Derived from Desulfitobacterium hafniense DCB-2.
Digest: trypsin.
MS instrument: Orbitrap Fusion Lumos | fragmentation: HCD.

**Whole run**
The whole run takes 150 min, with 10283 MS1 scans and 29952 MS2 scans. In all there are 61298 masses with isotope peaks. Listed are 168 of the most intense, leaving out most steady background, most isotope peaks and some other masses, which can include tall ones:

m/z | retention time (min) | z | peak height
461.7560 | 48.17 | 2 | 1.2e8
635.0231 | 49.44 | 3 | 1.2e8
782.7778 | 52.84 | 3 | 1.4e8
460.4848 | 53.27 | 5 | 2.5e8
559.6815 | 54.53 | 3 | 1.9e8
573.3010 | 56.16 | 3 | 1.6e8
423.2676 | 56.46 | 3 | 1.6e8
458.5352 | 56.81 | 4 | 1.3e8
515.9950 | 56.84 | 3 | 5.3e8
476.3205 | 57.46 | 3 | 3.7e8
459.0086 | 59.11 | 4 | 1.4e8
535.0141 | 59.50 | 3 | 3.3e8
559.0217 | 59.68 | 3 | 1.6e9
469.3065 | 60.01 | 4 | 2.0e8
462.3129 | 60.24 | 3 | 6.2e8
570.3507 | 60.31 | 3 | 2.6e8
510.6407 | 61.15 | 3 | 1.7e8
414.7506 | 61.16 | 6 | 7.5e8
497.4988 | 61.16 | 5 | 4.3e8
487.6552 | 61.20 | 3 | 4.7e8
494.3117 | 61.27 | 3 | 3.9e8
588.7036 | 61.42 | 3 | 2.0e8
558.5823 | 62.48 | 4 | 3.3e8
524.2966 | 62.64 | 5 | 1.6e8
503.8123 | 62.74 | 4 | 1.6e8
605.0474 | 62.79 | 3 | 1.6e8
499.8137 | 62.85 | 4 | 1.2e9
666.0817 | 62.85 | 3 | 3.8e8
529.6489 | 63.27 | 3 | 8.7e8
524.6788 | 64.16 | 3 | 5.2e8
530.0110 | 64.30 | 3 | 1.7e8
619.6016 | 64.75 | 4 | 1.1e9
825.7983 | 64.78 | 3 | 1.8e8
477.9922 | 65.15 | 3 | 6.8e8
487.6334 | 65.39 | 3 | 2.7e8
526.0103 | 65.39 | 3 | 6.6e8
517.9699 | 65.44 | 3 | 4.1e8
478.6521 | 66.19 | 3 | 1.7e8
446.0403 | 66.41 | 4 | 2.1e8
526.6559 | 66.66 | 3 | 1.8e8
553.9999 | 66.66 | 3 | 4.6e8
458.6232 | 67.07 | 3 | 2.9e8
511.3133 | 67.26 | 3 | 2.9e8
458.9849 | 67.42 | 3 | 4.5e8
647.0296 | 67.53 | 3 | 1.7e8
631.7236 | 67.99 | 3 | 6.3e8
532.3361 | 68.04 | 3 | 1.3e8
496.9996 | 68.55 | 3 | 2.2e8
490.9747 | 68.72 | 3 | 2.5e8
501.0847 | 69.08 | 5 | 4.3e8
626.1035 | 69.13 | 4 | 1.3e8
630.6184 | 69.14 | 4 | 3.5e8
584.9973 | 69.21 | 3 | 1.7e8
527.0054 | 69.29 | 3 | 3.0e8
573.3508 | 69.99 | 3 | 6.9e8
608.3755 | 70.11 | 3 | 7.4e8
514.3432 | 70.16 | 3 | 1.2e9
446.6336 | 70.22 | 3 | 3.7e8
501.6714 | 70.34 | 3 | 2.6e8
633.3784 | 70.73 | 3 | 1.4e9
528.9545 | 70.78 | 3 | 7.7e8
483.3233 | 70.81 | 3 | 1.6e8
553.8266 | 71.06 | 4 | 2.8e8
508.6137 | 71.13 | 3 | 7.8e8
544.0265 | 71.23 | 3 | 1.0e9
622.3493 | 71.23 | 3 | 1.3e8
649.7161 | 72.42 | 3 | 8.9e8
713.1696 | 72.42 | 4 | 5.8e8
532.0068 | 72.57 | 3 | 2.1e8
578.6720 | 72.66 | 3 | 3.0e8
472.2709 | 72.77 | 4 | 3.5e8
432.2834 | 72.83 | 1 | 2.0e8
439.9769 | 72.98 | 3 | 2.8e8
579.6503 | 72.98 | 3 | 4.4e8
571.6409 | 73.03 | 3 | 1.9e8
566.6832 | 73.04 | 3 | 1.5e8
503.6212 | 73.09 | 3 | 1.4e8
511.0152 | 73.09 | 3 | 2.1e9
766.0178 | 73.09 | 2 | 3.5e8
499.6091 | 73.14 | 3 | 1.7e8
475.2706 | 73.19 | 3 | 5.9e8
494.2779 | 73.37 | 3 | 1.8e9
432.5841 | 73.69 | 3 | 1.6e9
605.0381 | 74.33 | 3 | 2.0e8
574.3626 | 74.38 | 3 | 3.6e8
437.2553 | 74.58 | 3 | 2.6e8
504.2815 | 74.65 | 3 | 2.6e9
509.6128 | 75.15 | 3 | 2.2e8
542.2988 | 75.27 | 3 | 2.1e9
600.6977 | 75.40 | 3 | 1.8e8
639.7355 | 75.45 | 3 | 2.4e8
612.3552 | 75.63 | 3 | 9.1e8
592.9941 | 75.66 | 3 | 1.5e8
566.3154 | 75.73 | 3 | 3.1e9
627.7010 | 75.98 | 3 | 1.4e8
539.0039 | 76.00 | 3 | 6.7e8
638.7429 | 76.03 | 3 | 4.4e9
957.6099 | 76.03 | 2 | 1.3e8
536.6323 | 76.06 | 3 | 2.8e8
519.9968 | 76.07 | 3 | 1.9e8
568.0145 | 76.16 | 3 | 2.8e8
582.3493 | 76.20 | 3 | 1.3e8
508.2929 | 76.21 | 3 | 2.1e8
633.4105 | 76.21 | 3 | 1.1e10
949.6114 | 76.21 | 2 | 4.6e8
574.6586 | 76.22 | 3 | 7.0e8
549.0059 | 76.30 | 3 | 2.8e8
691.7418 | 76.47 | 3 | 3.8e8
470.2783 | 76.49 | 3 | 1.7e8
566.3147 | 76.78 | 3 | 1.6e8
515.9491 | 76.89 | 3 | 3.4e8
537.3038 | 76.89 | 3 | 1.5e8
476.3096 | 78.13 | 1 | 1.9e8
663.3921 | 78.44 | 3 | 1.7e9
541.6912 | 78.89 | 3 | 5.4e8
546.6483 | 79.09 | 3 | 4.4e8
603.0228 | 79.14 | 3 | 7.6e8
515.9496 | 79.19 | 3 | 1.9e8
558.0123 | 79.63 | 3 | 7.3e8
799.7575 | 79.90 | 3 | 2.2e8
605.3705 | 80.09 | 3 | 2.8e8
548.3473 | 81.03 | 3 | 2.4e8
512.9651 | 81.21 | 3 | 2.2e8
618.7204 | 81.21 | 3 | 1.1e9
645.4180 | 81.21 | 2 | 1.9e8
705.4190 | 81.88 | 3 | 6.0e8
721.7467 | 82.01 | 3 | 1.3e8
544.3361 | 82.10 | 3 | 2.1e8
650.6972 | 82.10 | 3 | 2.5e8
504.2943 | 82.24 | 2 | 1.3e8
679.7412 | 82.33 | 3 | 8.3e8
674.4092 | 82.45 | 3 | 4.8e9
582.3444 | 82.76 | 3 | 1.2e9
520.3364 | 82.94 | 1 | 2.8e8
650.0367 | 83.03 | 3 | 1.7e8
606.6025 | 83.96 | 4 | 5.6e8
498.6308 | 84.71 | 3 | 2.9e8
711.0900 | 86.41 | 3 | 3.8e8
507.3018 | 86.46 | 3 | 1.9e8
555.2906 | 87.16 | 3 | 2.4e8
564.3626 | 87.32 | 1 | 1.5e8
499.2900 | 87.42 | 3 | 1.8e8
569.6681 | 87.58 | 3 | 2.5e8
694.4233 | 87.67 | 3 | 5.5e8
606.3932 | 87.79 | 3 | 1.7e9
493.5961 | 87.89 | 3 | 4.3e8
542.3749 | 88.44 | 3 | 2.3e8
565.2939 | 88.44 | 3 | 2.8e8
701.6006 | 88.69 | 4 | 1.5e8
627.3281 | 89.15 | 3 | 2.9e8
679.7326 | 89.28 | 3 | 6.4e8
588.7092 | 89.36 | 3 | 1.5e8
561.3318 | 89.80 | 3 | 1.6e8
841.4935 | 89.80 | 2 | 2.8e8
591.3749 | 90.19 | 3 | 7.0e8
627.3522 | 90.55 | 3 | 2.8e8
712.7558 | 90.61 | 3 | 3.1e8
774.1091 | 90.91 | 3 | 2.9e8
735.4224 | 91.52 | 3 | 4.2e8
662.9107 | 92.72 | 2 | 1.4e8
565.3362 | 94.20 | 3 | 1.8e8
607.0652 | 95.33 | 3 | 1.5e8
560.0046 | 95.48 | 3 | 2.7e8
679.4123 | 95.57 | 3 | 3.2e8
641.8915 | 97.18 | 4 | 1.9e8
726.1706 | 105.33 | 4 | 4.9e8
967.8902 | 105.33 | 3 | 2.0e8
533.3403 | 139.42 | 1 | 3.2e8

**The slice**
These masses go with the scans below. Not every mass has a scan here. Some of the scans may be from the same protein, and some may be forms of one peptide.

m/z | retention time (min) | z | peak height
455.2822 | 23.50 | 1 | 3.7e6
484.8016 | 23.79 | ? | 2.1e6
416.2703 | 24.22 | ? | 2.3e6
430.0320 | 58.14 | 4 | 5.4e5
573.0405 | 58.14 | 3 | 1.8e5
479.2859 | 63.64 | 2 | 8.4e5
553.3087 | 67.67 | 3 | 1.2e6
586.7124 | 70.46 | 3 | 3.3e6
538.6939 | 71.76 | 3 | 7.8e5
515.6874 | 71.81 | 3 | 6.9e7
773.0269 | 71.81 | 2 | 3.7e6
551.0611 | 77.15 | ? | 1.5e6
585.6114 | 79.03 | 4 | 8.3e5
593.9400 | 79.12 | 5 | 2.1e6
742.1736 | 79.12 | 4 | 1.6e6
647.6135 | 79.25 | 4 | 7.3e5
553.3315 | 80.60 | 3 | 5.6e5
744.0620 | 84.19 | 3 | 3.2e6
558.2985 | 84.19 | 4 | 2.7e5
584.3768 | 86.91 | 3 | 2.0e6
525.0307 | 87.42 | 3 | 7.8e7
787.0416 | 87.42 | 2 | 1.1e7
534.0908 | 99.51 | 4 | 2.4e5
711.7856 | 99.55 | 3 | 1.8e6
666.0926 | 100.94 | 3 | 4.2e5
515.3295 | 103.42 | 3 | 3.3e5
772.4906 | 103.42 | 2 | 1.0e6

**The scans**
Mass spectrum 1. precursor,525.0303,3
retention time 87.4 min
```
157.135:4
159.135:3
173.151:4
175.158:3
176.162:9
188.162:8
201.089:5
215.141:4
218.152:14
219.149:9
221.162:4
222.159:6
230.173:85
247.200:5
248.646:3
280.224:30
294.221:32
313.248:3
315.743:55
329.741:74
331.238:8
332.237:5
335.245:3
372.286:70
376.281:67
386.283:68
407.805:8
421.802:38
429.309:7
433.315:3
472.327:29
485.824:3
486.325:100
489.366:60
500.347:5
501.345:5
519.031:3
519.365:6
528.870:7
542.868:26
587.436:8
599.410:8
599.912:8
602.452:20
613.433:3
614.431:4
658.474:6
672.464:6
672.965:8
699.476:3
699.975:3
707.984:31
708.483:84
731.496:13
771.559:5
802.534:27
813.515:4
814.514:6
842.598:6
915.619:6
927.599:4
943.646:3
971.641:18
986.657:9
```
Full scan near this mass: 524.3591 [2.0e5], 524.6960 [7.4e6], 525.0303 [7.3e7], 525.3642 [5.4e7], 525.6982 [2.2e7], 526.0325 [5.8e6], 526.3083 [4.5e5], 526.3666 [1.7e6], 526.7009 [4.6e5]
Peaks accounted for: 376.281 -> y(1) +K[+229.1629], 489.366 -> y(2) +L, 602.452 -> y(3) +I, 731.496 -> y(4) +E, 802.534 -> y(5) +A, 915.619 -> y(6) +I, 986.657 -> y(7) +A, 587.436 -> b(1) +[+229.1629]-K[+229.1629], 294.221 -> b(1)^2, 658.474 -> b(2) +A, 329.741 -> b(2)^2, 771.559 -> b(3) +I, 386.283 -> b(3)^2, 842.598 -> b(4) +A, 421.802 -> b(4)^2, 971.641 -> b(5) +E, 486.325 -> b(5)^2, 542.868 -> b(6)^2 +I, 599.410 -> b(7)^2 +L, 943.646 -> a(5), 519.031 -> prec-H2O^3, 201.089 -> internal AE, 230.173 -> tag ion, 519.365 -> prec-H2O^3 13C, 599.912 -> b(7)^2 13C
Call: [+229.1629]-K[+229.1629]AIAEILK[+229.1629], 99%

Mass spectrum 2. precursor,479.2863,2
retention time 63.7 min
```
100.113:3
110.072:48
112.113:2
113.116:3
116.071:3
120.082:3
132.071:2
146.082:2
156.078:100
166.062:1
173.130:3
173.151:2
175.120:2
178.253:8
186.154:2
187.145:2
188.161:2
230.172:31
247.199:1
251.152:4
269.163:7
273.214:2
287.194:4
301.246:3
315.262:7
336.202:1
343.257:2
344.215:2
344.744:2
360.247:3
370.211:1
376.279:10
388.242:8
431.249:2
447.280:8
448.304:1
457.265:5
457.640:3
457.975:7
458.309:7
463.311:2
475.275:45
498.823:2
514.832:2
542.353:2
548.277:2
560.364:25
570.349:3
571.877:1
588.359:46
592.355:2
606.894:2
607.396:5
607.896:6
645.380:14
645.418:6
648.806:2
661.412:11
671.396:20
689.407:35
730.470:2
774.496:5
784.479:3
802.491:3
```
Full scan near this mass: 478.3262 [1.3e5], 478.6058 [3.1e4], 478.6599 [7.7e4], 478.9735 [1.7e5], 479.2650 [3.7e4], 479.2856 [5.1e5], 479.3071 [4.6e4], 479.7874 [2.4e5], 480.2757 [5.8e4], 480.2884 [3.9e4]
Peaks accounted for: 156.078 -> y(1) +H, 269.163 -> y(2) +L, 370.211 -> y(3) +T, 287.194 -> b(1) +[+229.1629]-G, 388.242 -> b(2) +T, 475.275 -> b(3) +S, 588.359 -> b(4) +I, 689.407 -> b(5) +T, 802.491 -> b(6) +L, 251.152 -> y(2)-H2O, 457.265 -> b(3)-H2O, 570.349 -> b(4)-H2O, 671.396 -> b(5)-H2O, 784.479 -> b(6)-H2O, 360.247 -> a(2), 447.280 -> a(3), 560.364 -> a(4), 661.412 -> a(5), 774.496 -> a(6), 110.072 -> immonium H, 230.172 -> tag ion
Call: [+229.1629]-GTSITLH, 99%

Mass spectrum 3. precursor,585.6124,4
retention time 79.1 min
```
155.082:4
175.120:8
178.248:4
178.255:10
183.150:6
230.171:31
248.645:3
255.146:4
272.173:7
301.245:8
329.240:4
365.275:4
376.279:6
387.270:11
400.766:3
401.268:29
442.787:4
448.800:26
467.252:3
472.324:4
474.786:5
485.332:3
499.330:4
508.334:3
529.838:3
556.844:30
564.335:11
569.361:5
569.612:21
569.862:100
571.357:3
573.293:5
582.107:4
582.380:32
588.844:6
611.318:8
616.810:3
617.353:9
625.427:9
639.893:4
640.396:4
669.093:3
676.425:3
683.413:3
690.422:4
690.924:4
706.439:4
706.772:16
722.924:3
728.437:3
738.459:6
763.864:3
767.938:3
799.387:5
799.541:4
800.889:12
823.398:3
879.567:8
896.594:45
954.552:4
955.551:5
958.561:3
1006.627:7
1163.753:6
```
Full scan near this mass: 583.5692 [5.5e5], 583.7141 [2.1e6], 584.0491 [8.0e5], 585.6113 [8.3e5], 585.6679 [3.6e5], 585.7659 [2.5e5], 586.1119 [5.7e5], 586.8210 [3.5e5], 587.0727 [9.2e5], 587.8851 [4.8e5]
Peaks accounted for: 175.120 -> y(1) +R, 272.173 -> y(2) +P, 799.541 -> y(5) +AVK[+229.1629], 896.594 -> y(6) +P, 448.800 -> y(6)^2, 1163.753 -> y(9) +GPI, 582.380 -> y(9)^2, 639.893 -> y(10)^2 +N[+0.9840], 329.240 -> b(1) +[+229.1629]-V, 401.268 -> b(3)^2 +K[+229.1629]D, 474.786 -> b(4)^2 +M[+15.9949], 588.844 -> b(6)^2 +LN[+0.9840], 617.353 -> b(7)^2 +G, 255.146 -> y(2)-NH3, 879.567 -> y(6)-NH3, 301.245 -> a(1), 569.612 -> prec-CH4SO^4, 625.427 -> internal PAVK[+229.1629], 230.171 -> tag ion, 640.396 -> y(10)^2 13C
Call: [+229.1629]-VK[+229.1629]DM[+15.9949]LN[+0.9840]GPIPAVK[+229.1629]PR, 99%

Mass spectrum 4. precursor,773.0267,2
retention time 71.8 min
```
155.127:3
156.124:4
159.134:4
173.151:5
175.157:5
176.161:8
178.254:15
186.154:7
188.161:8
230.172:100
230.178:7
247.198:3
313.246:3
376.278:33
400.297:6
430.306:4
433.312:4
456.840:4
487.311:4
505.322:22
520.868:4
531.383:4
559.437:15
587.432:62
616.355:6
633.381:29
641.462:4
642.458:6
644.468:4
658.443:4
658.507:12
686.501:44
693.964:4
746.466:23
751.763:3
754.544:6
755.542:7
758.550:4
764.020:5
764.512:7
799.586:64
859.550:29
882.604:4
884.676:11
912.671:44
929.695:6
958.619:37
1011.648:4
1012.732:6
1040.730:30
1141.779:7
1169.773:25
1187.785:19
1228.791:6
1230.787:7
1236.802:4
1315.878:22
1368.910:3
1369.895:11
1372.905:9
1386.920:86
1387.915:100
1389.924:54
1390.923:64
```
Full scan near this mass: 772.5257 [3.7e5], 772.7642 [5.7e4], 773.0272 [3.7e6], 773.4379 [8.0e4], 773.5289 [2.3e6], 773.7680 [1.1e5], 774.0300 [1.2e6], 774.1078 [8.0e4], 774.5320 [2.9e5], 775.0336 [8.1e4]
Peaks accounted for: 376.278 -> y(1) +K[+229.1629], 505.322 -> y(2) +E, 633.381 -> y(3) +Q, 746.466 -> y(4) +I, 859.550 -> y(5) +L, 958.619 -> y(6) +V, 587.432 -> b(1) +[+229.1629]-K[+229.1629], 686.501 -> b(2) +V, 799.586 -> b(3) +L, 912.671 -> b(4) +I, 456.840 -> b(4)^2, 1040.730 -> b(5) +Q, 520.868 -> b(5)^2, 1169.773 -> b(6) +E, 487.311 -> y(2)-H2O, 616.355 -> y(3)-NH3, 559.437 -> a(1), 658.507 -> a(2), 884.676 -> a(4), 1012.732 -> a(5), 1141.779 -> a(6), 764.020 -> prec-H2O^2, 764.512 -> prec-NH3^2, 230.172 -> tag ion
Call: [+229.1629]-K[+229.1629]VLIQEK[+229.1629], 99%

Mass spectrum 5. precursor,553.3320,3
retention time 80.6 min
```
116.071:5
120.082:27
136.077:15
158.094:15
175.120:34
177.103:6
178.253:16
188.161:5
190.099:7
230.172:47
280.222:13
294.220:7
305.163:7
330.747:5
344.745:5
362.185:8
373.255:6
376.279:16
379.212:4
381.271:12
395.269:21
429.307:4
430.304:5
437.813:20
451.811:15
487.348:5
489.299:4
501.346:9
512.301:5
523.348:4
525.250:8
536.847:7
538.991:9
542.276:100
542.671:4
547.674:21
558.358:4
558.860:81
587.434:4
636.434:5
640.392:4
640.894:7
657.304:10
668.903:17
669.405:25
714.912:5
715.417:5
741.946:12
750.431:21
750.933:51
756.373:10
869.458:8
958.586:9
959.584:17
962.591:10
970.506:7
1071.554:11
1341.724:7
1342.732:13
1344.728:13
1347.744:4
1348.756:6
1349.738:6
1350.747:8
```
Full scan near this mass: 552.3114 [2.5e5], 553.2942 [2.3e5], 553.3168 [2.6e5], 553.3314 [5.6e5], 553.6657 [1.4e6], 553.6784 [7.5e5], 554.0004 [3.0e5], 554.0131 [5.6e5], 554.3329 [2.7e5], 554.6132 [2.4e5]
Peaks accounted for: 175.120 -> y(1) +R, 379.212 -> y(3) +GF, 542.276 -> y(4) +Y, 657.304 -> y(5) +D, 756.373 -> y(6) +V, 869.458 -> y(7) +L, 970.506 -> y(8) +T, 1071.554 -> y(9) +T, 587.434 -> b(1) +[+229.1629]-K[+229.1629], 294.220 -> b(1)^2, 344.745 -> b(2)^2 +T, 395.269 -> b(3)^2 +T, 451.811 -> b(4)^2 +L, 501.346 -> b(5)^2 +V, 558.860 -> b(6)^2 +D, 640.392 -> b(7)^2 +Y, 668.903 -> b(8)^2 +G, 158.094 -> y(1)-NH3, 305.163 -> y(2)-NH3, 362.185 -> y(3)-NH3, 525.250 -> y(4)-NH3, 120.082 -> immonium F, 136.077 -> immonium Y, 230.172 -> tag ion, 640.894 -> b(7)^2 13C, 669.405 -> b(8)^2 13C
Call: [+229.1629]-K[+229.1629]TTLVDYGFR, 99%

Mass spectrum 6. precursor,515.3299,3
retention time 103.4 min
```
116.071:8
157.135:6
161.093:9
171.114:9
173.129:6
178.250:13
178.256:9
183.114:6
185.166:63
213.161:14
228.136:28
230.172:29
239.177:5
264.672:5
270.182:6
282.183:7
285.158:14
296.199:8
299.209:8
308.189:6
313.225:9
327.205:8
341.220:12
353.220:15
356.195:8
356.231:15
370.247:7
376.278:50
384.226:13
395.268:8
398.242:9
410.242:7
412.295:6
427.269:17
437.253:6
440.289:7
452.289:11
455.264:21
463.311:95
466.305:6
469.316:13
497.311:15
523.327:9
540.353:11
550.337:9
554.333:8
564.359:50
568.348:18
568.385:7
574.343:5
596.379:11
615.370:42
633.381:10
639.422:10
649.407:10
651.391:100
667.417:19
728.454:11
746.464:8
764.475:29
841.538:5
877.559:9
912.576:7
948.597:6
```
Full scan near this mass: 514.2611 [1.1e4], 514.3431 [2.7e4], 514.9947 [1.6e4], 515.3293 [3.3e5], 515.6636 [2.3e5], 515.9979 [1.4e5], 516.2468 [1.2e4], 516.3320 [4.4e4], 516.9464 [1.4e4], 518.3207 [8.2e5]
Peaks accounted for: 376.278 -> y(1) +K[+229.1629], 463.311 -> y(2) +S, 564.359 -> y(3) +T, 651.391 -> y(4) +S, 764.475 -> y(5) +L, 877.559 -> y(6) +I, 948.597 -> y(7) +A, 213.161 -> b(2) +VL, 270.182 -> b(3) +G, 327.205 -> b(4) +G, 440.289 -> b(5) +L, 497.311 -> b(6) +G, 596.379 -> b(7) +V, 667.417 -> b(8) +A, 633.381 -> y(4)-H2O, 746.464 -> y(5)-H2O, 649.407 -> b(8)-H2O, 185.166 -> a(2), 299.209 -> a(4), 412.295 -> a(5), 469.316 -> a(6), 568.385 -> a(7), 639.422 -> a(8), 171.114 -> internal LG, 228.136 -> internal LGG, 285.158 -> internal GGLG, 341.220 -> internal LGGL, 230.172 -> tag ion
Call: VLGGLGVAILSTSK[+229.1629], 99%

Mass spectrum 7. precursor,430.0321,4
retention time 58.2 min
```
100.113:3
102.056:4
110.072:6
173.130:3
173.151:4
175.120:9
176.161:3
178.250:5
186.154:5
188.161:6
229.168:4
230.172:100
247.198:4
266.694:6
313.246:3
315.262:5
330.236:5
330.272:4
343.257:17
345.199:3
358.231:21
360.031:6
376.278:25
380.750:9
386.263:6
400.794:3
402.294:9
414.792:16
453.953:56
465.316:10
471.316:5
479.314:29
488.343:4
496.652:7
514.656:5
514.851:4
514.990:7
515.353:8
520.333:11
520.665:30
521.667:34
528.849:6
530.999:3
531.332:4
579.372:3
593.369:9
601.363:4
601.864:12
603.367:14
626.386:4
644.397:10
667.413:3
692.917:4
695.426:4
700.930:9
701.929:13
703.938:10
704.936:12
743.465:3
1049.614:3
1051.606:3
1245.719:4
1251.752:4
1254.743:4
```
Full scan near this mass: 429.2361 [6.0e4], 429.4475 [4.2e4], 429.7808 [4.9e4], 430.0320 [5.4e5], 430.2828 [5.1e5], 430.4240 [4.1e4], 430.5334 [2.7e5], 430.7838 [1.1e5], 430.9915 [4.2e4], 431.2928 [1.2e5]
Peaks accounted for: 376.278 -> y(1) +K[+229.1629], 266.694 -> y(2)^2 +R, 380.750 -> y(4)^2 +VE, 358.231 -> b(1) +[+229.1629]-Q, 471.316 -> b(2) +L, 414.792 -> b(3)^2 +K[+229.1629], 479.314 -> b(4)^2 +E, 528.849 -> b(5)^2 +V, 593.369 -> b(6)^2 +E, 515.353 -> y(2)-NH3, 644.397 -> y(3)-NH3, 743.465 -> y(4)-NH3, 520.333 -> b(5)-NH3^2, 330.236 -> a(1), 102.056 -> immonium E, 230.172 -> tag ion
Call: [+229.1629]-QLK[+229.1629]EVERK[+229.1629], 98%

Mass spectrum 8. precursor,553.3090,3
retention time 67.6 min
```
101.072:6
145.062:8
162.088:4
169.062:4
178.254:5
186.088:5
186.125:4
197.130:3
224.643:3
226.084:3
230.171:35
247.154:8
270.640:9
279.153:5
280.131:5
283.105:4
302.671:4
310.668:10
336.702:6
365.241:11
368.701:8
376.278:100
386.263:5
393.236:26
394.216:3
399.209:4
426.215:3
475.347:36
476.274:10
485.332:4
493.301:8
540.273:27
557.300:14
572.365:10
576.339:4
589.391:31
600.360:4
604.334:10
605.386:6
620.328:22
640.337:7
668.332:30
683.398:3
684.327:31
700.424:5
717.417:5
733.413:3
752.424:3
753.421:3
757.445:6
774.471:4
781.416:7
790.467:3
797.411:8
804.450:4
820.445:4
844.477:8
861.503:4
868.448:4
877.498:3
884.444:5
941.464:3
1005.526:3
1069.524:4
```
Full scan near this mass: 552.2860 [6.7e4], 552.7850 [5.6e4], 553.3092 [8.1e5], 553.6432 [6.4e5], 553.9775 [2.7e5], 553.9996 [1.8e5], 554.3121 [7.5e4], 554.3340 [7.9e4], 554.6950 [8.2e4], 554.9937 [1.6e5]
Peaks accounted for: 376.278 -> y(1) +K[+229.1629], 475.347 -> y(2) +V, 589.391 -> y(3) +N, 774.471 -> y(5) +GQ, 861.503 -> y(6) +S, 393.236 -> b(1) +[+229.1629]-Y, 684.327 -> b(3) +M[+31.9898]Q, 797.411 -> b(4) +L, 884.444 -> b(5) +S, 941.464 -> b(6) +G, 1069.524 -> b(7) +Q, 572.365 -> y(3)-NH3, 700.424 -> y(4)-NH3, 757.445 -> y(5)-NH3, 844.477 -> y(6)-NH3, 365.241 -> a(1), 145.062 -> internal SG, 186.088 -> internal GQ, 101.072 -> immonium Q, 230.171 -> tag ion
Call: [+229.1629]-YM[+31.9898]QLSGQNVK[+229.1629], 90%

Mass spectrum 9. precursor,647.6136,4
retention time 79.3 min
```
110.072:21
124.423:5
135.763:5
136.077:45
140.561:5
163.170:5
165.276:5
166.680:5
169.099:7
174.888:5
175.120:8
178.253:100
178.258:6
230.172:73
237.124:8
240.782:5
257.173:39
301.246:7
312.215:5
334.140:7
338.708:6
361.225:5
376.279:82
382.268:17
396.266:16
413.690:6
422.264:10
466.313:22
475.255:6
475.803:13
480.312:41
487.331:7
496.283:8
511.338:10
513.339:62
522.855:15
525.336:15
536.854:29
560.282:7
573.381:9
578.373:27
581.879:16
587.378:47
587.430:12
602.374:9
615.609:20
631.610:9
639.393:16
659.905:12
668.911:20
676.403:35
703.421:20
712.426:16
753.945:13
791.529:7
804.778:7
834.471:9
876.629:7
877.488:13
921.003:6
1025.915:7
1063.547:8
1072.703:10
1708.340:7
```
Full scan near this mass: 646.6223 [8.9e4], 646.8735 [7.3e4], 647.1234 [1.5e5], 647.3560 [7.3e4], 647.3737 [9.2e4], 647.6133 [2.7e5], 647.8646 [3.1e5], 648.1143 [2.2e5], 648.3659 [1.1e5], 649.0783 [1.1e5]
Peaks accounted for: 376.279 -> y(1) +K[+229.1629], 513.339 -> y(2) +H, 257.173 -> y(2)^2, 676.403 -> y(3) +Y, 338.708 -> y(3)^2, 834.471 -> y(5) +SA, 475.255 -> y(6)^2 +D, 1063.547 -> y(7) +N, 587.430 -> b(1) +[+229.1629]-K[+229.1629], 791.529 -> b(3) +GF, 396.266 -> b(3)^2, 480.312 -> b(5)^2 +PA, 1072.703 -> b(6) +I, 536.854 -> b(6)^2, 587.378 -> b(7)^2 +T, 668.911 -> b(8)^2 +Y, 712.426 -> b(9)^2 +S, 877.488 -> b(12)^2 +TND, 921.003 -> b(13)^2 +S, 578.373 -> b(7)-H2O^2, 659.905 -> b(8)-H2O^2, 703.421 -> b(9)-H2O^2, 753.945 -> b(10)-H2O^2, 169.099 -> internal PA, 110.072 -> immonium H, 136.077 -> immonium Y, 230.172 -> tag ion
Call: [+229.1629]-K[+229.1629]GFPAITYSTNDSAYHK[+229.1629], 99%

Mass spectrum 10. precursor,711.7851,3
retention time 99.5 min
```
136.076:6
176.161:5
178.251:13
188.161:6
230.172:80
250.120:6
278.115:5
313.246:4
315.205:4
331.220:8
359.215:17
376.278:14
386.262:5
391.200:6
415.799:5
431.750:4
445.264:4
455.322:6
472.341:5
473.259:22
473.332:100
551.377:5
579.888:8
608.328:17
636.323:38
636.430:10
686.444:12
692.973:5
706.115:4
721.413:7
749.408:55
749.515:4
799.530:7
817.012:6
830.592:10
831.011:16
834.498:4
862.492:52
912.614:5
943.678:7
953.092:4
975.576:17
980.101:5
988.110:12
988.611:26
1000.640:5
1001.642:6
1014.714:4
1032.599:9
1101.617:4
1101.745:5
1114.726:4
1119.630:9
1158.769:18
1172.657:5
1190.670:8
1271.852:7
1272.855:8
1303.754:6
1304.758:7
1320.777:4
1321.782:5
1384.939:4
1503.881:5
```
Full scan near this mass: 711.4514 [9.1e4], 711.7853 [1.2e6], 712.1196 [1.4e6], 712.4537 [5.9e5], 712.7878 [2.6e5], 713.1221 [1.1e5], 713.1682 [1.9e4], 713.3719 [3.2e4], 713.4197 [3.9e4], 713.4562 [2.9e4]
Peaks accounted for: 376.278 -> y(1) +K[+229.1629], 473.332 -> y(2) +P, 830.592 -> y(3) +K[+229.1629], 415.799 -> y(3)^2, 943.678 -> y(4) +L, 472.341 -> y(4)^2, 1014.714 -> y(5) +A, 1101.745 -> y(6) +S, 551.377 -> y(6)^2, 1158.769 -> y(7) +G, 579.888 -> y(7)^2, 1271.852 -> y(8) +L, 636.430 -> y(8)^2, 1384.939 -> y(9) +L, 692.973 -> y(9)^2, 749.515 -> y(10)^2 +L, 359.215 -> b(1) +[+229.1629]-E, 473.259 -> b(2) +N, 636.323 -> b(3) +Y, 749.408 -> b(4) +L, 862.492 -> b(5) +L, 975.576 -> b(6) +L, 1032.599 -> b(7) +G, 1119.630 -> b(8) +S, 1190.670 -> b(9) +A, 1303.754 -> b(10) +L, 831.011 -> b(11)^2 +K[+229.1629], 455.322 -> y(2)-H2O, 1101.617 -> b(8)-H2O, 1172.657 -> b(9)-H2O, 331.220 -> a(1), 445.264 -> a(2), 608.328 -> a(3), 721.413 -> a(4), 834.498 -> a(5), 706.115 -> prec-NH3^3, 250.120 -> internal NY-CO, 278.115 -> internal NY, 391.200 -> internal NYL, 136.076 -> immonium Y, 230.172 -> tag ion, 1272.855 -> y(8) 13C, 1304.758 -> b(10) 13C
Call: [+229.1629]-ENYLLLGSALK[+229.1629]PK[+229.1629], 99%

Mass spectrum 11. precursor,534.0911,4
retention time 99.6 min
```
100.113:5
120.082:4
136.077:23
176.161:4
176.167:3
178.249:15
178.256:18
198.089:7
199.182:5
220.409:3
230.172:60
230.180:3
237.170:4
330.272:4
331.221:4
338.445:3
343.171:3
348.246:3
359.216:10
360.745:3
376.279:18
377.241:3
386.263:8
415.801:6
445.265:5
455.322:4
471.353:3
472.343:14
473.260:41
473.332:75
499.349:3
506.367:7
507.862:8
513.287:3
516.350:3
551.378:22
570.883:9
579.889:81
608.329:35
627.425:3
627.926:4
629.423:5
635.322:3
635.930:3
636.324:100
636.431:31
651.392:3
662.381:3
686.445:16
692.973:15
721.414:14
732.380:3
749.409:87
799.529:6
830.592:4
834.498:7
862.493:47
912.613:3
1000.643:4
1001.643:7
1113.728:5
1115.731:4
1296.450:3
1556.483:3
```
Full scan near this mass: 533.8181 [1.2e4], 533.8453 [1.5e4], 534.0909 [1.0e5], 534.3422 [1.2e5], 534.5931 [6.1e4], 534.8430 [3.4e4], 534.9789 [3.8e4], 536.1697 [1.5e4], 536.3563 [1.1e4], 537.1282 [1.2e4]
Same neutral mass as scan 10, at another charge and at about the same time. The peaks in common include that scan's y(2), y(3), y(3)^2, y(4)^2, y(6)^2, y(7)^2, y(8)^2 and y(9)^2.
Peaks accounted for: 376.279 -> y(1) +K[+229.1629], 473.332 -> y(2) +P, 237.170 -> y(2)^2, 830.592 -> y(3) +K[+229.1629], 415.801 -> y(3)^2, 472.343 -> y(4)^2 +L, 507.862 -> y(5)^2 +A, 551.378 -> y(6)^2 +S, 579.889 -> y(7)^2 +G, 636.431 -> y(8)^2 +L, 692.973 -> y(9)^2 +L, 359.216 -> b(1) +[+229.1629]-E, 473.260 -> b(2) +N, 636.324 -> b(3) +Y, 749.409 -> b(4) +L, 862.493 -> b(5) +L, 455.322 -> y(2)-H2O, 499.349 -> y(5)-NH3^2, 570.883 -> y(7)-H2O^2, 627.425 -> y(8)-H2O^2, 732.380 -> b(4)-NH3, 331.221 -> a(1), 445.265 -> a(2), 608.329 -> a(3), 721.414 -> a(4), 834.498 -> a(5), 471.353 -> internal LK[+229.1629], 629.423 -> internal SALK[+229.1629], 136.077 -> immonium Y, 230.172 -> tag ion, 627.926 -> y(8)-H2O^2 13C
Call: [+229.1629]-ENYLLLGSALK[+229.1629]PK[+229.1629], 99%

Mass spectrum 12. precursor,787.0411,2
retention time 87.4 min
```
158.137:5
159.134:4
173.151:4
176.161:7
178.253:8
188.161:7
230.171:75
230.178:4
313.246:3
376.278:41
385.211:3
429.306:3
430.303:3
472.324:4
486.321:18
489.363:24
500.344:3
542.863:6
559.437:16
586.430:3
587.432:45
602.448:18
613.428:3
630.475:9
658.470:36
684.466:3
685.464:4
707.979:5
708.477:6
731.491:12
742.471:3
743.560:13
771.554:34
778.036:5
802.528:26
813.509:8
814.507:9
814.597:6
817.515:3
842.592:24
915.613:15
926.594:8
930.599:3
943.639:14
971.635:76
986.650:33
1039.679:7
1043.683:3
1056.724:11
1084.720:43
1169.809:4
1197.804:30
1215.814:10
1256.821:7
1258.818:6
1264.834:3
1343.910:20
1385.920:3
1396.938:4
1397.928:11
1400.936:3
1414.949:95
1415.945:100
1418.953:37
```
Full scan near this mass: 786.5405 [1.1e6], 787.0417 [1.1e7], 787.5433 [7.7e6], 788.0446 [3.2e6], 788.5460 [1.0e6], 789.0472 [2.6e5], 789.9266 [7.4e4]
Same neutral mass as scan 1, in a different charge state and at about the same time. Recurring here: scan 1's b(6)^2, y(1), y(2), y(3), y(4), y(5), y(6) and y(7).
Peaks accounted for: 376.278 -> y(1) +K[+229.1629], 489.363 -> y(2) +L, 602.448 -> y(3) +I, 731.491 -> y(4) +E, 802.528 -> y(5) +A, 915.613 -> y(6) +I, 986.650 -> y(7) +A, 587.432 -> b(1) +[+229.1629]-K[+229.1629], 658.470 -> b(2) +A, 771.554 -> b(3) +I, 842.592 -> b(4) +A, 971.635 -> b(5) +E, 486.321 -> b(5)^2, 1084.720 -> b(6) +I, 542.863 -> b(6)^2, 1197.804 -> b(7) +L, 559.437 -> a(1), 630.475 -> a(2), 743.560 -> a(3), 814.597 -> a(4), 943.639 -> a(5), 1056.724 -> a(6), 1169.809 -> a(7), 778.036 -> prec-H2O^2, 385.211 -> internal AIAE, 230.171 -> tag ion
Call: [+229.1629]-K[+229.1629]AIAEILK[+229.1629], 99%

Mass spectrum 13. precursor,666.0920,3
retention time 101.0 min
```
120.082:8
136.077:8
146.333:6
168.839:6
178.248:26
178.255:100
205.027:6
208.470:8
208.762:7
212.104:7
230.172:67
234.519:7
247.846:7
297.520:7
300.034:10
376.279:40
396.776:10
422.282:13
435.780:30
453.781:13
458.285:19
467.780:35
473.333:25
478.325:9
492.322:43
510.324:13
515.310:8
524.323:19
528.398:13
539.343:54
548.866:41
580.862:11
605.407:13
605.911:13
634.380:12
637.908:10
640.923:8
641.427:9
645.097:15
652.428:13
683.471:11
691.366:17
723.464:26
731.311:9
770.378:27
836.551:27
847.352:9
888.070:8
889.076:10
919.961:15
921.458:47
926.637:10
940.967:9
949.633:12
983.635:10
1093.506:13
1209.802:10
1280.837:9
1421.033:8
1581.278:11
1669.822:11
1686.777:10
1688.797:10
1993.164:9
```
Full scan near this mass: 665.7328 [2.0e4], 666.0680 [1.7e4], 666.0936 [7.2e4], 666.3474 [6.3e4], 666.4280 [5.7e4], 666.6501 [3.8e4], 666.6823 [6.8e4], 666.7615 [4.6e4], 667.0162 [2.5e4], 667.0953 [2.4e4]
Peaks accounted for: 376.279 -> y(1) +K[+229.1629], 539.343 -> y(2) +Y, 652.428 -> y(3) +I, 723.464 -> y(4) +A, 836.551 -> y(5) +L, 949.633 -> y(6) +I, 467.780 -> b(4)^2, 524.323 -> b(5)^2 +I, 580.862 -> b(6)^2 +I, 983.635 -> b(5)-CH4SO, 515.310 -> b(5)-H2O^2, 1209.802 -> b(7)-CH4SO, 1280.837 -> b(8)-CH4SO, 136.077 -> immonium Y, 230.172 -> tag ion
Call: [+229.1629]-K[+229.1629]AM[+15.9949]EIILAIYK[+229.1629], 95%

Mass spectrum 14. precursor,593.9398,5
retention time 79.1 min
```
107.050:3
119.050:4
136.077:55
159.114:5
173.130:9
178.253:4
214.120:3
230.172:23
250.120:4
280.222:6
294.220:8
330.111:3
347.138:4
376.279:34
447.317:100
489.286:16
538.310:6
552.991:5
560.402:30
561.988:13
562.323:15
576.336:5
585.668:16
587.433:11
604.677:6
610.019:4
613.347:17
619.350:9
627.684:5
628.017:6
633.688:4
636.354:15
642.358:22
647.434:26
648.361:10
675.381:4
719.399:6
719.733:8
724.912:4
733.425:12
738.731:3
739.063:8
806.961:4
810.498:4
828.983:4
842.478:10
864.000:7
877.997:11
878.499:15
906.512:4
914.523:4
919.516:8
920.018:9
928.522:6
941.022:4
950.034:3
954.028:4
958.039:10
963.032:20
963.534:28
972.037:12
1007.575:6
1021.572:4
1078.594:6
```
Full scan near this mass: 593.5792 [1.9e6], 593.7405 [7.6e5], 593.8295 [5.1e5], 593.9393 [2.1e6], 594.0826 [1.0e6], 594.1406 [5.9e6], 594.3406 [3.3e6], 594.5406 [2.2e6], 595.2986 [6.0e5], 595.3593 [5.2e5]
Peaks accounted for: 376.279 -> y(1) +K[+229.1629], 447.317 -> y(2) +A, 560.402 -> y(3) +I, 647.434 -> y(4) +S, 810.498 -> y(5) +Y, 587.433 -> b(1) +[+229.1629]-K[+229.1629], 294.220 -> b(1)^2, 733.425 -> b(8)^2, 489.286 -> b(8)^3, 806.961 -> b(9)^2 +F, 538.310 -> b(9)^3, 842.478 -> b(10)^2 +A, 561.988 -> b(10)^3, 877.997 -> b(11)^2 +A, 585.668 -> b(11)^3, 928.522 -> b(12)^2 +T, 619.350 -> b(12)^3, 972.037 -> b(13)^2 +S, 648.361 -> b(13)^3, 1021.572 -> b(14)^2 +V, 1078.594 -> b(15)^2 +N, 719.399 -> b(15)^3, 724.912 -> b(8)-NH3^2, 919.516 -> b(12)-H2O^2, 963.032 -> b(13)-H2O^2, 963.534 -> b(13)-NH3^2, 214.120 -> internal VN, 136.077 -> immonium Y, 230.172 -> tag ion, 562.323 -> b(10)^3 13C, 719.733 -> b(15)^3 13C, 878.499 -> b(11)^2 13C, 920.018 -> b(12)-H2O^2 13C
Call: [+229.1629]-K[+229.1629]PFHERPDFAATSVNYSIAK[+229.1629], 99%

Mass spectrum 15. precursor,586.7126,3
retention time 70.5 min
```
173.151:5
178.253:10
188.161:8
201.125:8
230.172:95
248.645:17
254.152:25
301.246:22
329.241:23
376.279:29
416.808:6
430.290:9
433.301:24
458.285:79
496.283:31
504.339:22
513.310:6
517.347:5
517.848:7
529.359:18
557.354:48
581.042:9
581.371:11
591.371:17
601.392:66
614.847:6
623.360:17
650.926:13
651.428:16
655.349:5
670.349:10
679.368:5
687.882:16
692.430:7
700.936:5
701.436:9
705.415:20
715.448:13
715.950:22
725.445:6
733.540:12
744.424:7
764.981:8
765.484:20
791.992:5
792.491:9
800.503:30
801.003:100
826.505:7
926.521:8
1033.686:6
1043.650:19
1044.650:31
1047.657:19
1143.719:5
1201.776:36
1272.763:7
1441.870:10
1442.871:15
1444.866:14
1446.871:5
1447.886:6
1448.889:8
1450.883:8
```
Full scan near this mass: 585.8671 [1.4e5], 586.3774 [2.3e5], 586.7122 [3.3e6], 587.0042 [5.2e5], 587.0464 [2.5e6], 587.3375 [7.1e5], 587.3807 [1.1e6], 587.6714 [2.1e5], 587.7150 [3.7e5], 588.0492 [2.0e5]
Peaks accounted for: 376.279 -> y(1) +K[+229.1629], 733.540 -> y(2) +K[+229.1629], 416.808 -> y(3)^2 +V, 1033.686 -> y(5) +SN, 517.347 -> y(5)^2, 1201.776 -> y(7) +PA, 601.392 -> y(7)^2, 650.926 -> y(8)^2 +V, 715.448 -> y(9)^2 +E, 329.241 -> b(1) +[+229.1629]-V, 458.285 -> b(2) +E, 557.354 -> b(3) +V, 725.445 -> b(5) +PA, 926.521 -> b(7) +SN, 301.246 -> a(1), 430.290 -> a(2), 529.359 -> a(3), 581.042 -> prec-NH3^3, 826.505 -> internal PASNVK[+229.1629], 230.172 -> tag ion, 581.371 -> prec-NH3^3 13C, 651.428 -> y(8)^2 13C
Call: [+229.1629]-VEVPASNVK[+229.1629]K[+229.1629], 99%

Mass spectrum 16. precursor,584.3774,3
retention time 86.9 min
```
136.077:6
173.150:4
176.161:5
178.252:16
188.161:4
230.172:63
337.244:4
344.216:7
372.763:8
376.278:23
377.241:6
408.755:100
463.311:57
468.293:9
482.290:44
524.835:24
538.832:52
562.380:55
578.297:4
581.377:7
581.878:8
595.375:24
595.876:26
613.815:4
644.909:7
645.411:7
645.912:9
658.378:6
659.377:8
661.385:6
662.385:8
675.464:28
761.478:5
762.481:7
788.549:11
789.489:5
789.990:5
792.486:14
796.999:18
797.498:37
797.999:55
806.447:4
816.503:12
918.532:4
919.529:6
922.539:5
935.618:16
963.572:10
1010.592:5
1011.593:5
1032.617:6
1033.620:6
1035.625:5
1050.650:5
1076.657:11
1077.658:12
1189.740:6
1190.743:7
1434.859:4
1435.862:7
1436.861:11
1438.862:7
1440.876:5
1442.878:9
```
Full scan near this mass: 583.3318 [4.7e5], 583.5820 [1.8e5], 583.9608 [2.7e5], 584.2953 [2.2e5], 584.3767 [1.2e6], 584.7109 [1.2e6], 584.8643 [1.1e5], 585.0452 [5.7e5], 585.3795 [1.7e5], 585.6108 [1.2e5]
Peaks accounted for: 376.278 -> y(1) +K[+229.1629], 463.311 -> y(2) +S, 562.380 -> y(3) +V, 675.464 -> y(4) +I, 788.549 -> y(5) +L, 935.618 -> y(6) +F, 1050.650 -> y(7) +D, 344.216 -> b(1) +[+229.1629]-N, 816.503 -> b(3) +K[+229.1629]D, 408.755 -> b(3)^2, 963.572 -> b(4) +F, 482.290 -> b(4)^2, 1076.657 -> b(5) +L, 538.832 -> b(5)^2, 1189.740 -> b(6) +I, 595.375 -> b(6)^2, 644.909 -> b(7)^2 +V, 1033.620 -> y(7)-NH3, 230.172 -> tag ion, 595.876 -> b(6)^2 13C, 645.411 -> b(7)^2 13C, 645.912 -> b(7)^2 13C2, 1077.658 -> b(5) 13C, 1190.743 -> b(6) 13C
Call: [+229.1629]-NK[+229.1629]DFLIVSK[+229.1629], 99%

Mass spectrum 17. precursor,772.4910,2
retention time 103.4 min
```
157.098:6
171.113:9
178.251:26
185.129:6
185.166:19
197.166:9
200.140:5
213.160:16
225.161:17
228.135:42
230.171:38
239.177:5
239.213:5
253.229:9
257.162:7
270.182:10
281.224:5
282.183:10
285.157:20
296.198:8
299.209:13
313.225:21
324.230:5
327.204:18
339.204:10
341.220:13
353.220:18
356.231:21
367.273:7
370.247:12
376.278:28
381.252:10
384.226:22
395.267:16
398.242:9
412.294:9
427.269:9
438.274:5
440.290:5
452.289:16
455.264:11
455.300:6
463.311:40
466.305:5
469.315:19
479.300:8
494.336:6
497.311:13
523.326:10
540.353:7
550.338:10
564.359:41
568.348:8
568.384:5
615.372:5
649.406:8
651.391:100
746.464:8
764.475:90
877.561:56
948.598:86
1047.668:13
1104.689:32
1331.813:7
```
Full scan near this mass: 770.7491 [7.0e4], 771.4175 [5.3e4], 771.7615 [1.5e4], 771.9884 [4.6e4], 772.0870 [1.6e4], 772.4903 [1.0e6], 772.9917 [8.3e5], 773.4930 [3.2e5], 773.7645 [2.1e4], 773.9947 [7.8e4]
The same neutral mass as scan 6, in a different charge state and at about the same time. Recurring here: scan 6's b(6), y(1), y(2), y(3), y(4), y(5), y(6) and y(7).
Peaks accounted for: 376.278 -> y(1) +K[+229.1629], 463.311 -> y(2) +S, 564.359 -> y(3) +T, 651.391 -> y(4) +S, 764.475 -> y(5) +L, 877.561 -> y(6) +I, 948.598 -> y(7) +A, 1047.668 -> y(8) +V, 1104.689 -> y(9) +G, 1331.813 -> y(12) +GGL, 213.160 -> b(2) +VL, 270.182 -> b(3) +G, 327.204 -> b(4) +G, 440.290 -> b(5) +L, 497.311 -> b(6) +G, 746.464 -> y(5)-H2O, 479.300 -> b(6)-H2O, 649.406 -> b(8)-H2O, 185.166 -> a(2), 299.209 -> a(4), 412.294 -> a(5), 469.315 -> a(6), 157.098 -> internal GV, 171.113 -> internal LG, 185.129 -> internal AI, 228.135 -> internal LGG, 285.157 -> internal GGLG, 341.220 -> internal LGGL, 230.171 -> tag ion
Call: VLGGLGVAILSTSK[+229.1629], 99%

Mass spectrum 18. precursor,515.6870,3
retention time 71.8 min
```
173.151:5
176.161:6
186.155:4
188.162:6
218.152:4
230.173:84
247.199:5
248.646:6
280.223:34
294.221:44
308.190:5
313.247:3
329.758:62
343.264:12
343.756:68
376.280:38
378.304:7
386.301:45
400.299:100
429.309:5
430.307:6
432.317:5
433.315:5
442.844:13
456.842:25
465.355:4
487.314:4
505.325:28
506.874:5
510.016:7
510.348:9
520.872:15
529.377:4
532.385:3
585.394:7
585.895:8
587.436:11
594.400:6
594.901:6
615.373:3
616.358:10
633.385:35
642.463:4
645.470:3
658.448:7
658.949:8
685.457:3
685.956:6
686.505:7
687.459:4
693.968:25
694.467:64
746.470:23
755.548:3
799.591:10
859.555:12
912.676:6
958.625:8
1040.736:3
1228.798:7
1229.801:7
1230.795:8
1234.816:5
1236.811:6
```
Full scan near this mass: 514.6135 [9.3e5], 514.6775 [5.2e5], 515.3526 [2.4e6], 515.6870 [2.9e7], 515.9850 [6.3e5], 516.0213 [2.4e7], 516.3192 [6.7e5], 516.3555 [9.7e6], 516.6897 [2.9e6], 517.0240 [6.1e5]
Same neutral mass as scan 4, in a different charge state and at about the same time. The peaks in common include scan 4's b(5), b(5)^2, y(1), y(2), y(3), y(4), y(5) and y(6).
Peaks accounted for: 376.280 -> y(1) +K[+229.1629], 505.325 -> y(2) +E, 633.385 -> y(3) +Q, 746.470 -> y(4) +I, 859.555 -> y(5) +L, 958.625 -> y(6) +V, 587.436 -> b(1) +[+229.1629]-K[+229.1629], 294.221 -> b(1)^2, 686.505 -> b(2) +V, 343.756 -> b(2)^2, 799.591 -> b(3) +L, 400.299 -> b(3)^2, 912.676 -> b(4) +I, 456.842 -> b(4)^2, 1040.736 -> b(5) +Q, 520.872 -> b(5)^2, 585.394 -> b(6)^2 +E, 487.314 -> y(2)-H2O, 615.373 -> y(3)-H2O, 616.358 -> y(3)-NH3, 308.190 -> y(3)-H2O^2, 510.016 -> prec-NH3^3, 230.173 -> tag ion, 510.348 -> prec-NH3^3 13C, 585.895 -> b(6)^2 13C
Call: [+229.1629]-K[+229.1629]VLIQEK[+229.1629], 99%

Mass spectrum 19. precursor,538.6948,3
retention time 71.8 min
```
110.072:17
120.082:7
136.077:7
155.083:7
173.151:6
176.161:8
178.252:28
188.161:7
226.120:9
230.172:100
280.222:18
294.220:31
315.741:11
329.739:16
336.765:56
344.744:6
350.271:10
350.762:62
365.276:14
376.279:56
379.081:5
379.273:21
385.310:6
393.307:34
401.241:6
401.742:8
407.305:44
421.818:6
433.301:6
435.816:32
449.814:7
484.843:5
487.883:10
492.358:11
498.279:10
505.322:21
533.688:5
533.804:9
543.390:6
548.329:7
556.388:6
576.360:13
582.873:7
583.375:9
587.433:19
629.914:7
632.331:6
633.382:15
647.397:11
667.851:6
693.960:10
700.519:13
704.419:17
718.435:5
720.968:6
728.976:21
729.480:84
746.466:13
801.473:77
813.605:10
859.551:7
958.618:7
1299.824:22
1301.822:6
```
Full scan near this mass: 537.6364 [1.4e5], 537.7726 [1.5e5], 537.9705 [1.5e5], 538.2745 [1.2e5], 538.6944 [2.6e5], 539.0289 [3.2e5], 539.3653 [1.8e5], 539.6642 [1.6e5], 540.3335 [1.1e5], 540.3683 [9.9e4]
Peaks accounted for: 376.279 -> y(1) +K[+229.1629], 505.322 -> y(2) +E, 576.360 -> y(3) +A, 647.397 -> y(4) +A, 704.419 -> y(5) +G, 801.473 -> y(6) +P, 401.241 -> y(6)^2, 587.433 -> b(1) +[+229.1629]-K[+229.1629], 294.220 -> b(1)^2, 700.519 -> b(2) +I, 350.762 -> b(2)^2, 813.605 -> b(3) +I, 407.305 -> b(3)^2, 226.120 -> internal PGA, 230.172 -> tag ion
Call: [+229.1629]-K[+229.1629]IIPGAAEK[+229.1629], 99%

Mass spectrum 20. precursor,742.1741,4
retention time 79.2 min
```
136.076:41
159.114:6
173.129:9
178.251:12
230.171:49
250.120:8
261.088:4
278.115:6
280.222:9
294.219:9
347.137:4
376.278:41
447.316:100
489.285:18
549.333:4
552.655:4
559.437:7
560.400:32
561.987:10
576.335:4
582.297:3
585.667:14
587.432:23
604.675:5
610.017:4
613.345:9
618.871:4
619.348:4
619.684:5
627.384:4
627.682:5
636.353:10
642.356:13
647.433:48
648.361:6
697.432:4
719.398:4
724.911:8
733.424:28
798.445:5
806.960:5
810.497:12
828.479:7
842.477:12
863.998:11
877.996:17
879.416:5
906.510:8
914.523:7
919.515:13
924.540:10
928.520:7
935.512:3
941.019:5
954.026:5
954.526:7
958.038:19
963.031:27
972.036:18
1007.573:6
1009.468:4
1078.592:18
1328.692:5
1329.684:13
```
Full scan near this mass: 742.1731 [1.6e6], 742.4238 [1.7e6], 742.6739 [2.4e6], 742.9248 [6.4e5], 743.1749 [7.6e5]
Same neutral mass as scan 14, at another charge and at about the same time. Shared peaks include that scan's b(13)^3, b(15)^2, b(15)^3, y(1), y(2), y(3), y(4) and y(5).
Peaks accounted for: 376.278 -> y(1) +K[+229.1629], 447.316 -> y(2) +A, 560.400 -> y(3) +I, 647.433 -> y(4) +S, 810.497 -> y(5) +Y, 924.540 -> y(6) +N, 587.432 -> b(1) +[+229.1629]-K[+229.1629], 294.219 -> b(1)^2, 549.333 -> b(5)^2, 627.384 -> b(6)^2 +R, 733.424 -> b(8)^2 +PD, 489.285 -> b(8)^3, 806.960 -> b(9)^2 +F, 842.477 -> b(10)^2 +A, 561.987 -> b(10)^3, 877.996 -> b(11)^2 +A, 585.667 -> b(11)^3, 928.520 -> b(12)^2 +T, 619.348 -> b(12)^3, 972.036 -> b(13)^2 +S, 648.361 -> b(13)^3, 1078.592 -> b(15)^2 +VN, 719.398 -> b(15)^3, 618.871 -> b(6)-NH3^2, 724.911 -> b(8)-NH3^2, 798.445 -> b(9)-NH3^2, 919.515 -> b(12)-H2O^2, 963.031 -> b(13)-H2O^2, 559.437 -> a(1), 250.120 -> internal NY-CO, 278.115 -> internal NY, 136.076 -> immonium Y, 230.171 -> tag ion, 619.684 -> b(12)^3 13C
Call: [+229.1629]-K[+229.1629]PFHERPDFAATSVNYSIAK[+229.1629], 99%

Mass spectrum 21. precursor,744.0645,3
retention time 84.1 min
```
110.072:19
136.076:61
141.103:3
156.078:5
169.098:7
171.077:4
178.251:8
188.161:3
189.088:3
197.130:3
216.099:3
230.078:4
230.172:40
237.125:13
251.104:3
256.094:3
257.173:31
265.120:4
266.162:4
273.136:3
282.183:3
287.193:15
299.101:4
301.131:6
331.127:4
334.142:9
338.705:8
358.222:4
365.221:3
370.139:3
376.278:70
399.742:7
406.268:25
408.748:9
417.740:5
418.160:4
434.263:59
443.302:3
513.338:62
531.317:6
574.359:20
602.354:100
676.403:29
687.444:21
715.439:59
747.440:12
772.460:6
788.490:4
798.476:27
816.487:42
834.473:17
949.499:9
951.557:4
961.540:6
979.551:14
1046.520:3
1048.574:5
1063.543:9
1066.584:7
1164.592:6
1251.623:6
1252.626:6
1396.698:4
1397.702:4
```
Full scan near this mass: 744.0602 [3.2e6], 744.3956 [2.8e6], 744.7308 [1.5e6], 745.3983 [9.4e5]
Against scan 9, this peptide measures about 357.25 Da lighter. Shared peaks include that scan's y(1), y(2), y(2)^2, y(3), y(3)^2, y(5) and y(7). Shifted by that mass: scan 9's b(6) to 715.439 (b(5) here).
Peaks accounted for: 376.278 -> y(1) +K[+229.1629], 513.338 -> y(2) +H, 257.173 -> y(2)^2, 676.403 -> y(3) +Y, 338.705 -> y(3)^2, 747.440 -> y(4) +A, 834.473 -> y(5) +S, 417.740 -> y(5)^2, 949.499 -> y(6) +D, 1063.543 -> y(7) +N, 1164.592 -> y(8) +T, 1251.623 -> y(9) +S, 287.193 -> b(1) +[+229.1629]-G, 434.263 -> b(2) +F, 531.317 -> b(3) +P, 602.354 -> b(4) +A, 715.439 -> b(5) +I, 816.487 -> b(6) +T, 979.551 -> b(7) +Y, 1066.584 -> b(8) +S, 1396.698 -> b(11) +TND, 1046.520 -> y(7)-NH3, 798.476 -> b(6)-H2O, 961.540 -> b(7)-H2O, 1048.574 -> b(8)-H2O, 406.268 -> a(2), 574.359 -> a(4), 687.444 -> a(5), 788.490 -> a(6), 951.557 -> a(7), 141.103 -> internal PA-CO, 169.098 -> internal PA, 171.077 -> internal ST-H2O, 189.088 -> internal ST, 216.099 -> internal TN, 230.078 -> internal ND, 237.125 -> internal TY-CO, 251.104 -> internal YS, 265.120 -> internal TY, 273.136 -> internal YH-CO, 282.183 -> internal PAI, 301.131 -> internal YH, 331.127 -> internal TND, 418.160 -> internal STND, 110.072 -> immonium H, 136.076 -> immonium Y, 230.172 -> tag ion, 1252.626 -> y(9) 13C, 1397.702 -> b(11) 13C
Call: [+229.1629]-GFPAITYSTNDSAYHK[+229.1629], 99%

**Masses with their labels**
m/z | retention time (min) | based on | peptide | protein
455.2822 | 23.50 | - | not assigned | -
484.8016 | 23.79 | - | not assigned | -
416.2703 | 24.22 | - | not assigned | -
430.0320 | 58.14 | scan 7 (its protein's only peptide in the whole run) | [+229.1629]-QLK[+229.1629]EVERK[+229.1629] | Glutamate dehydrogenase (B8G0B1) (rests on one peptide)
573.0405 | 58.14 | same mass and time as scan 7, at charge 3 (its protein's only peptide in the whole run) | [+229.1629]-QLK[+229.1629]EVERK[+229.1629] | Glutamate dehydrogenase (B8G0B1) (rests on one peptide)
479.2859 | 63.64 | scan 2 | [+229.1629]-GTSITLH | htpG
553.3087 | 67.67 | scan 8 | [+229.1629]-YM[+31.9898]QLSGQNVK[+229.1629] | htpG
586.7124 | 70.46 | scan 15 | [+229.1629]-VEVPASNVK[+229.1629]K[+229.1629] | rpsH
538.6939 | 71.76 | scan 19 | [+229.1629]-K[+229.1629]IIPGAAEK[+229.1629] | Extracellular solute-binding protein family 5 (B8FZX8)
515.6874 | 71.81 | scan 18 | [+229.1629]-K[+229.1629]VLIQEK[+229.1629] | htpG
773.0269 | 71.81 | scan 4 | [+229.1629]-K[+229.1629]VLIQEK[+229.1629] | htpG
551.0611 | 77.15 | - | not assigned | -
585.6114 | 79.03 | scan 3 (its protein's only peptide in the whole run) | [+229.1629]-VK[+229.1629]DM[+15.9949]LN[+0.9840]GPIPAVK[+229.1629]PR | inorganic diphosphatase (B8FP42) (rests on one peptide)
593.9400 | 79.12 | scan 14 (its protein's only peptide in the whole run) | [+229.1629]-K[+229.1629]PFHERPDFAATSVNYSIAK[+229.1629] | Helicase domain protein (B8FV56) (rests on one peptide)
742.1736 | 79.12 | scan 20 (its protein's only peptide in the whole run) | [+229.1629]-K[+229.1629]PFHERPDFAATSVNYSIAK[+229.1629] | Helicase domain protein (B8FV56) (rests on one peptide)
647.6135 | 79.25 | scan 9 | [+229.1629]-K[+229.1629]GFPAITYSTNDSAYHK[+229.1629] | Extracellular solute-binding protein family 5 (B8FZX8)
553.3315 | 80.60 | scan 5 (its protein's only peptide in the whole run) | [+229.1629]-K[+229.1629]TTLVDYGFR | uvrB (rests on one peptide)
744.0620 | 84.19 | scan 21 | [+229.1629]-GFPAITYSTNDSAYHK[+229.1629] | Extracellular solute-binding protein family 5 (B8FZX8)
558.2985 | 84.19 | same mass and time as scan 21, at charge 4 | [+229.1629]-GFPAITYSTNDSAYHK[+229.1629] | Extracellular solute-binding protein family 5 (B8FZX8)
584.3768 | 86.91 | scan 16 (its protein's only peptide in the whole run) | [+229.1629]-NK[+229.1629]DFLIVSK[+229.1629] | DSY2247 (rests on one peptide)
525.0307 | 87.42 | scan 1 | [+229.1629]-K[+229.1629]AIAEILK[+229.1629] | rpsH
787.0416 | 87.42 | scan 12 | [+229.1629]-K[+229.1629]AIAEILK[+229.1629] | rpsH
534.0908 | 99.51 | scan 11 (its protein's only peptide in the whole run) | [+229.1629]-ENYLLLGSALK[+229.1629]PK[+229.1629] | FAD dependent oxidoreductase (B8FUH4) (rests on one peptide)
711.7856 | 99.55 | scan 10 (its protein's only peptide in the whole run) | [+229.1629]-ENYLLLGSALK[+229.1629]PK[+229.1629] | FAD dependent oxidoreductase (B8FUH4) (rests on one peptide)
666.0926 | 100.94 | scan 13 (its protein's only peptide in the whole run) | [+229.1629]-K[+229.1629]AM[+15.9949]EIILAIYK[+229.1629] | Oxidoreductase domain protein (B8FWK6) (rests on one peptide)
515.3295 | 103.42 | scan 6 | VLGGLGVAILSTSK[+229.1629] | rpsH
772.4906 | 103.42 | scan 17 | VLGGLGVAILSTSK[+229.1629] | rpsH

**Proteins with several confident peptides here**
- Scans 1, 6, 12, 15 and 17: 3 peptides of Small ribosomal subunit protein uS8 (rpsH, B8G1Y0). These scans cover residues 25-41 and 97-110 of its 132 residues.
- Scans 2, 4, 8 and 18: 3 peptides of Chaperone protein HtpG (htpG, Q24VT7). These scans cover residues 48-57, 173-179 and 291-297 of its 614 residues.
- Scans 9, 19 and 21: 3 peptides of Extracellular solute-binding protein family 5 (Dhaf_3016, B8FZX8). These scans cover residues 80-88 and 387-403 of its 545 residues.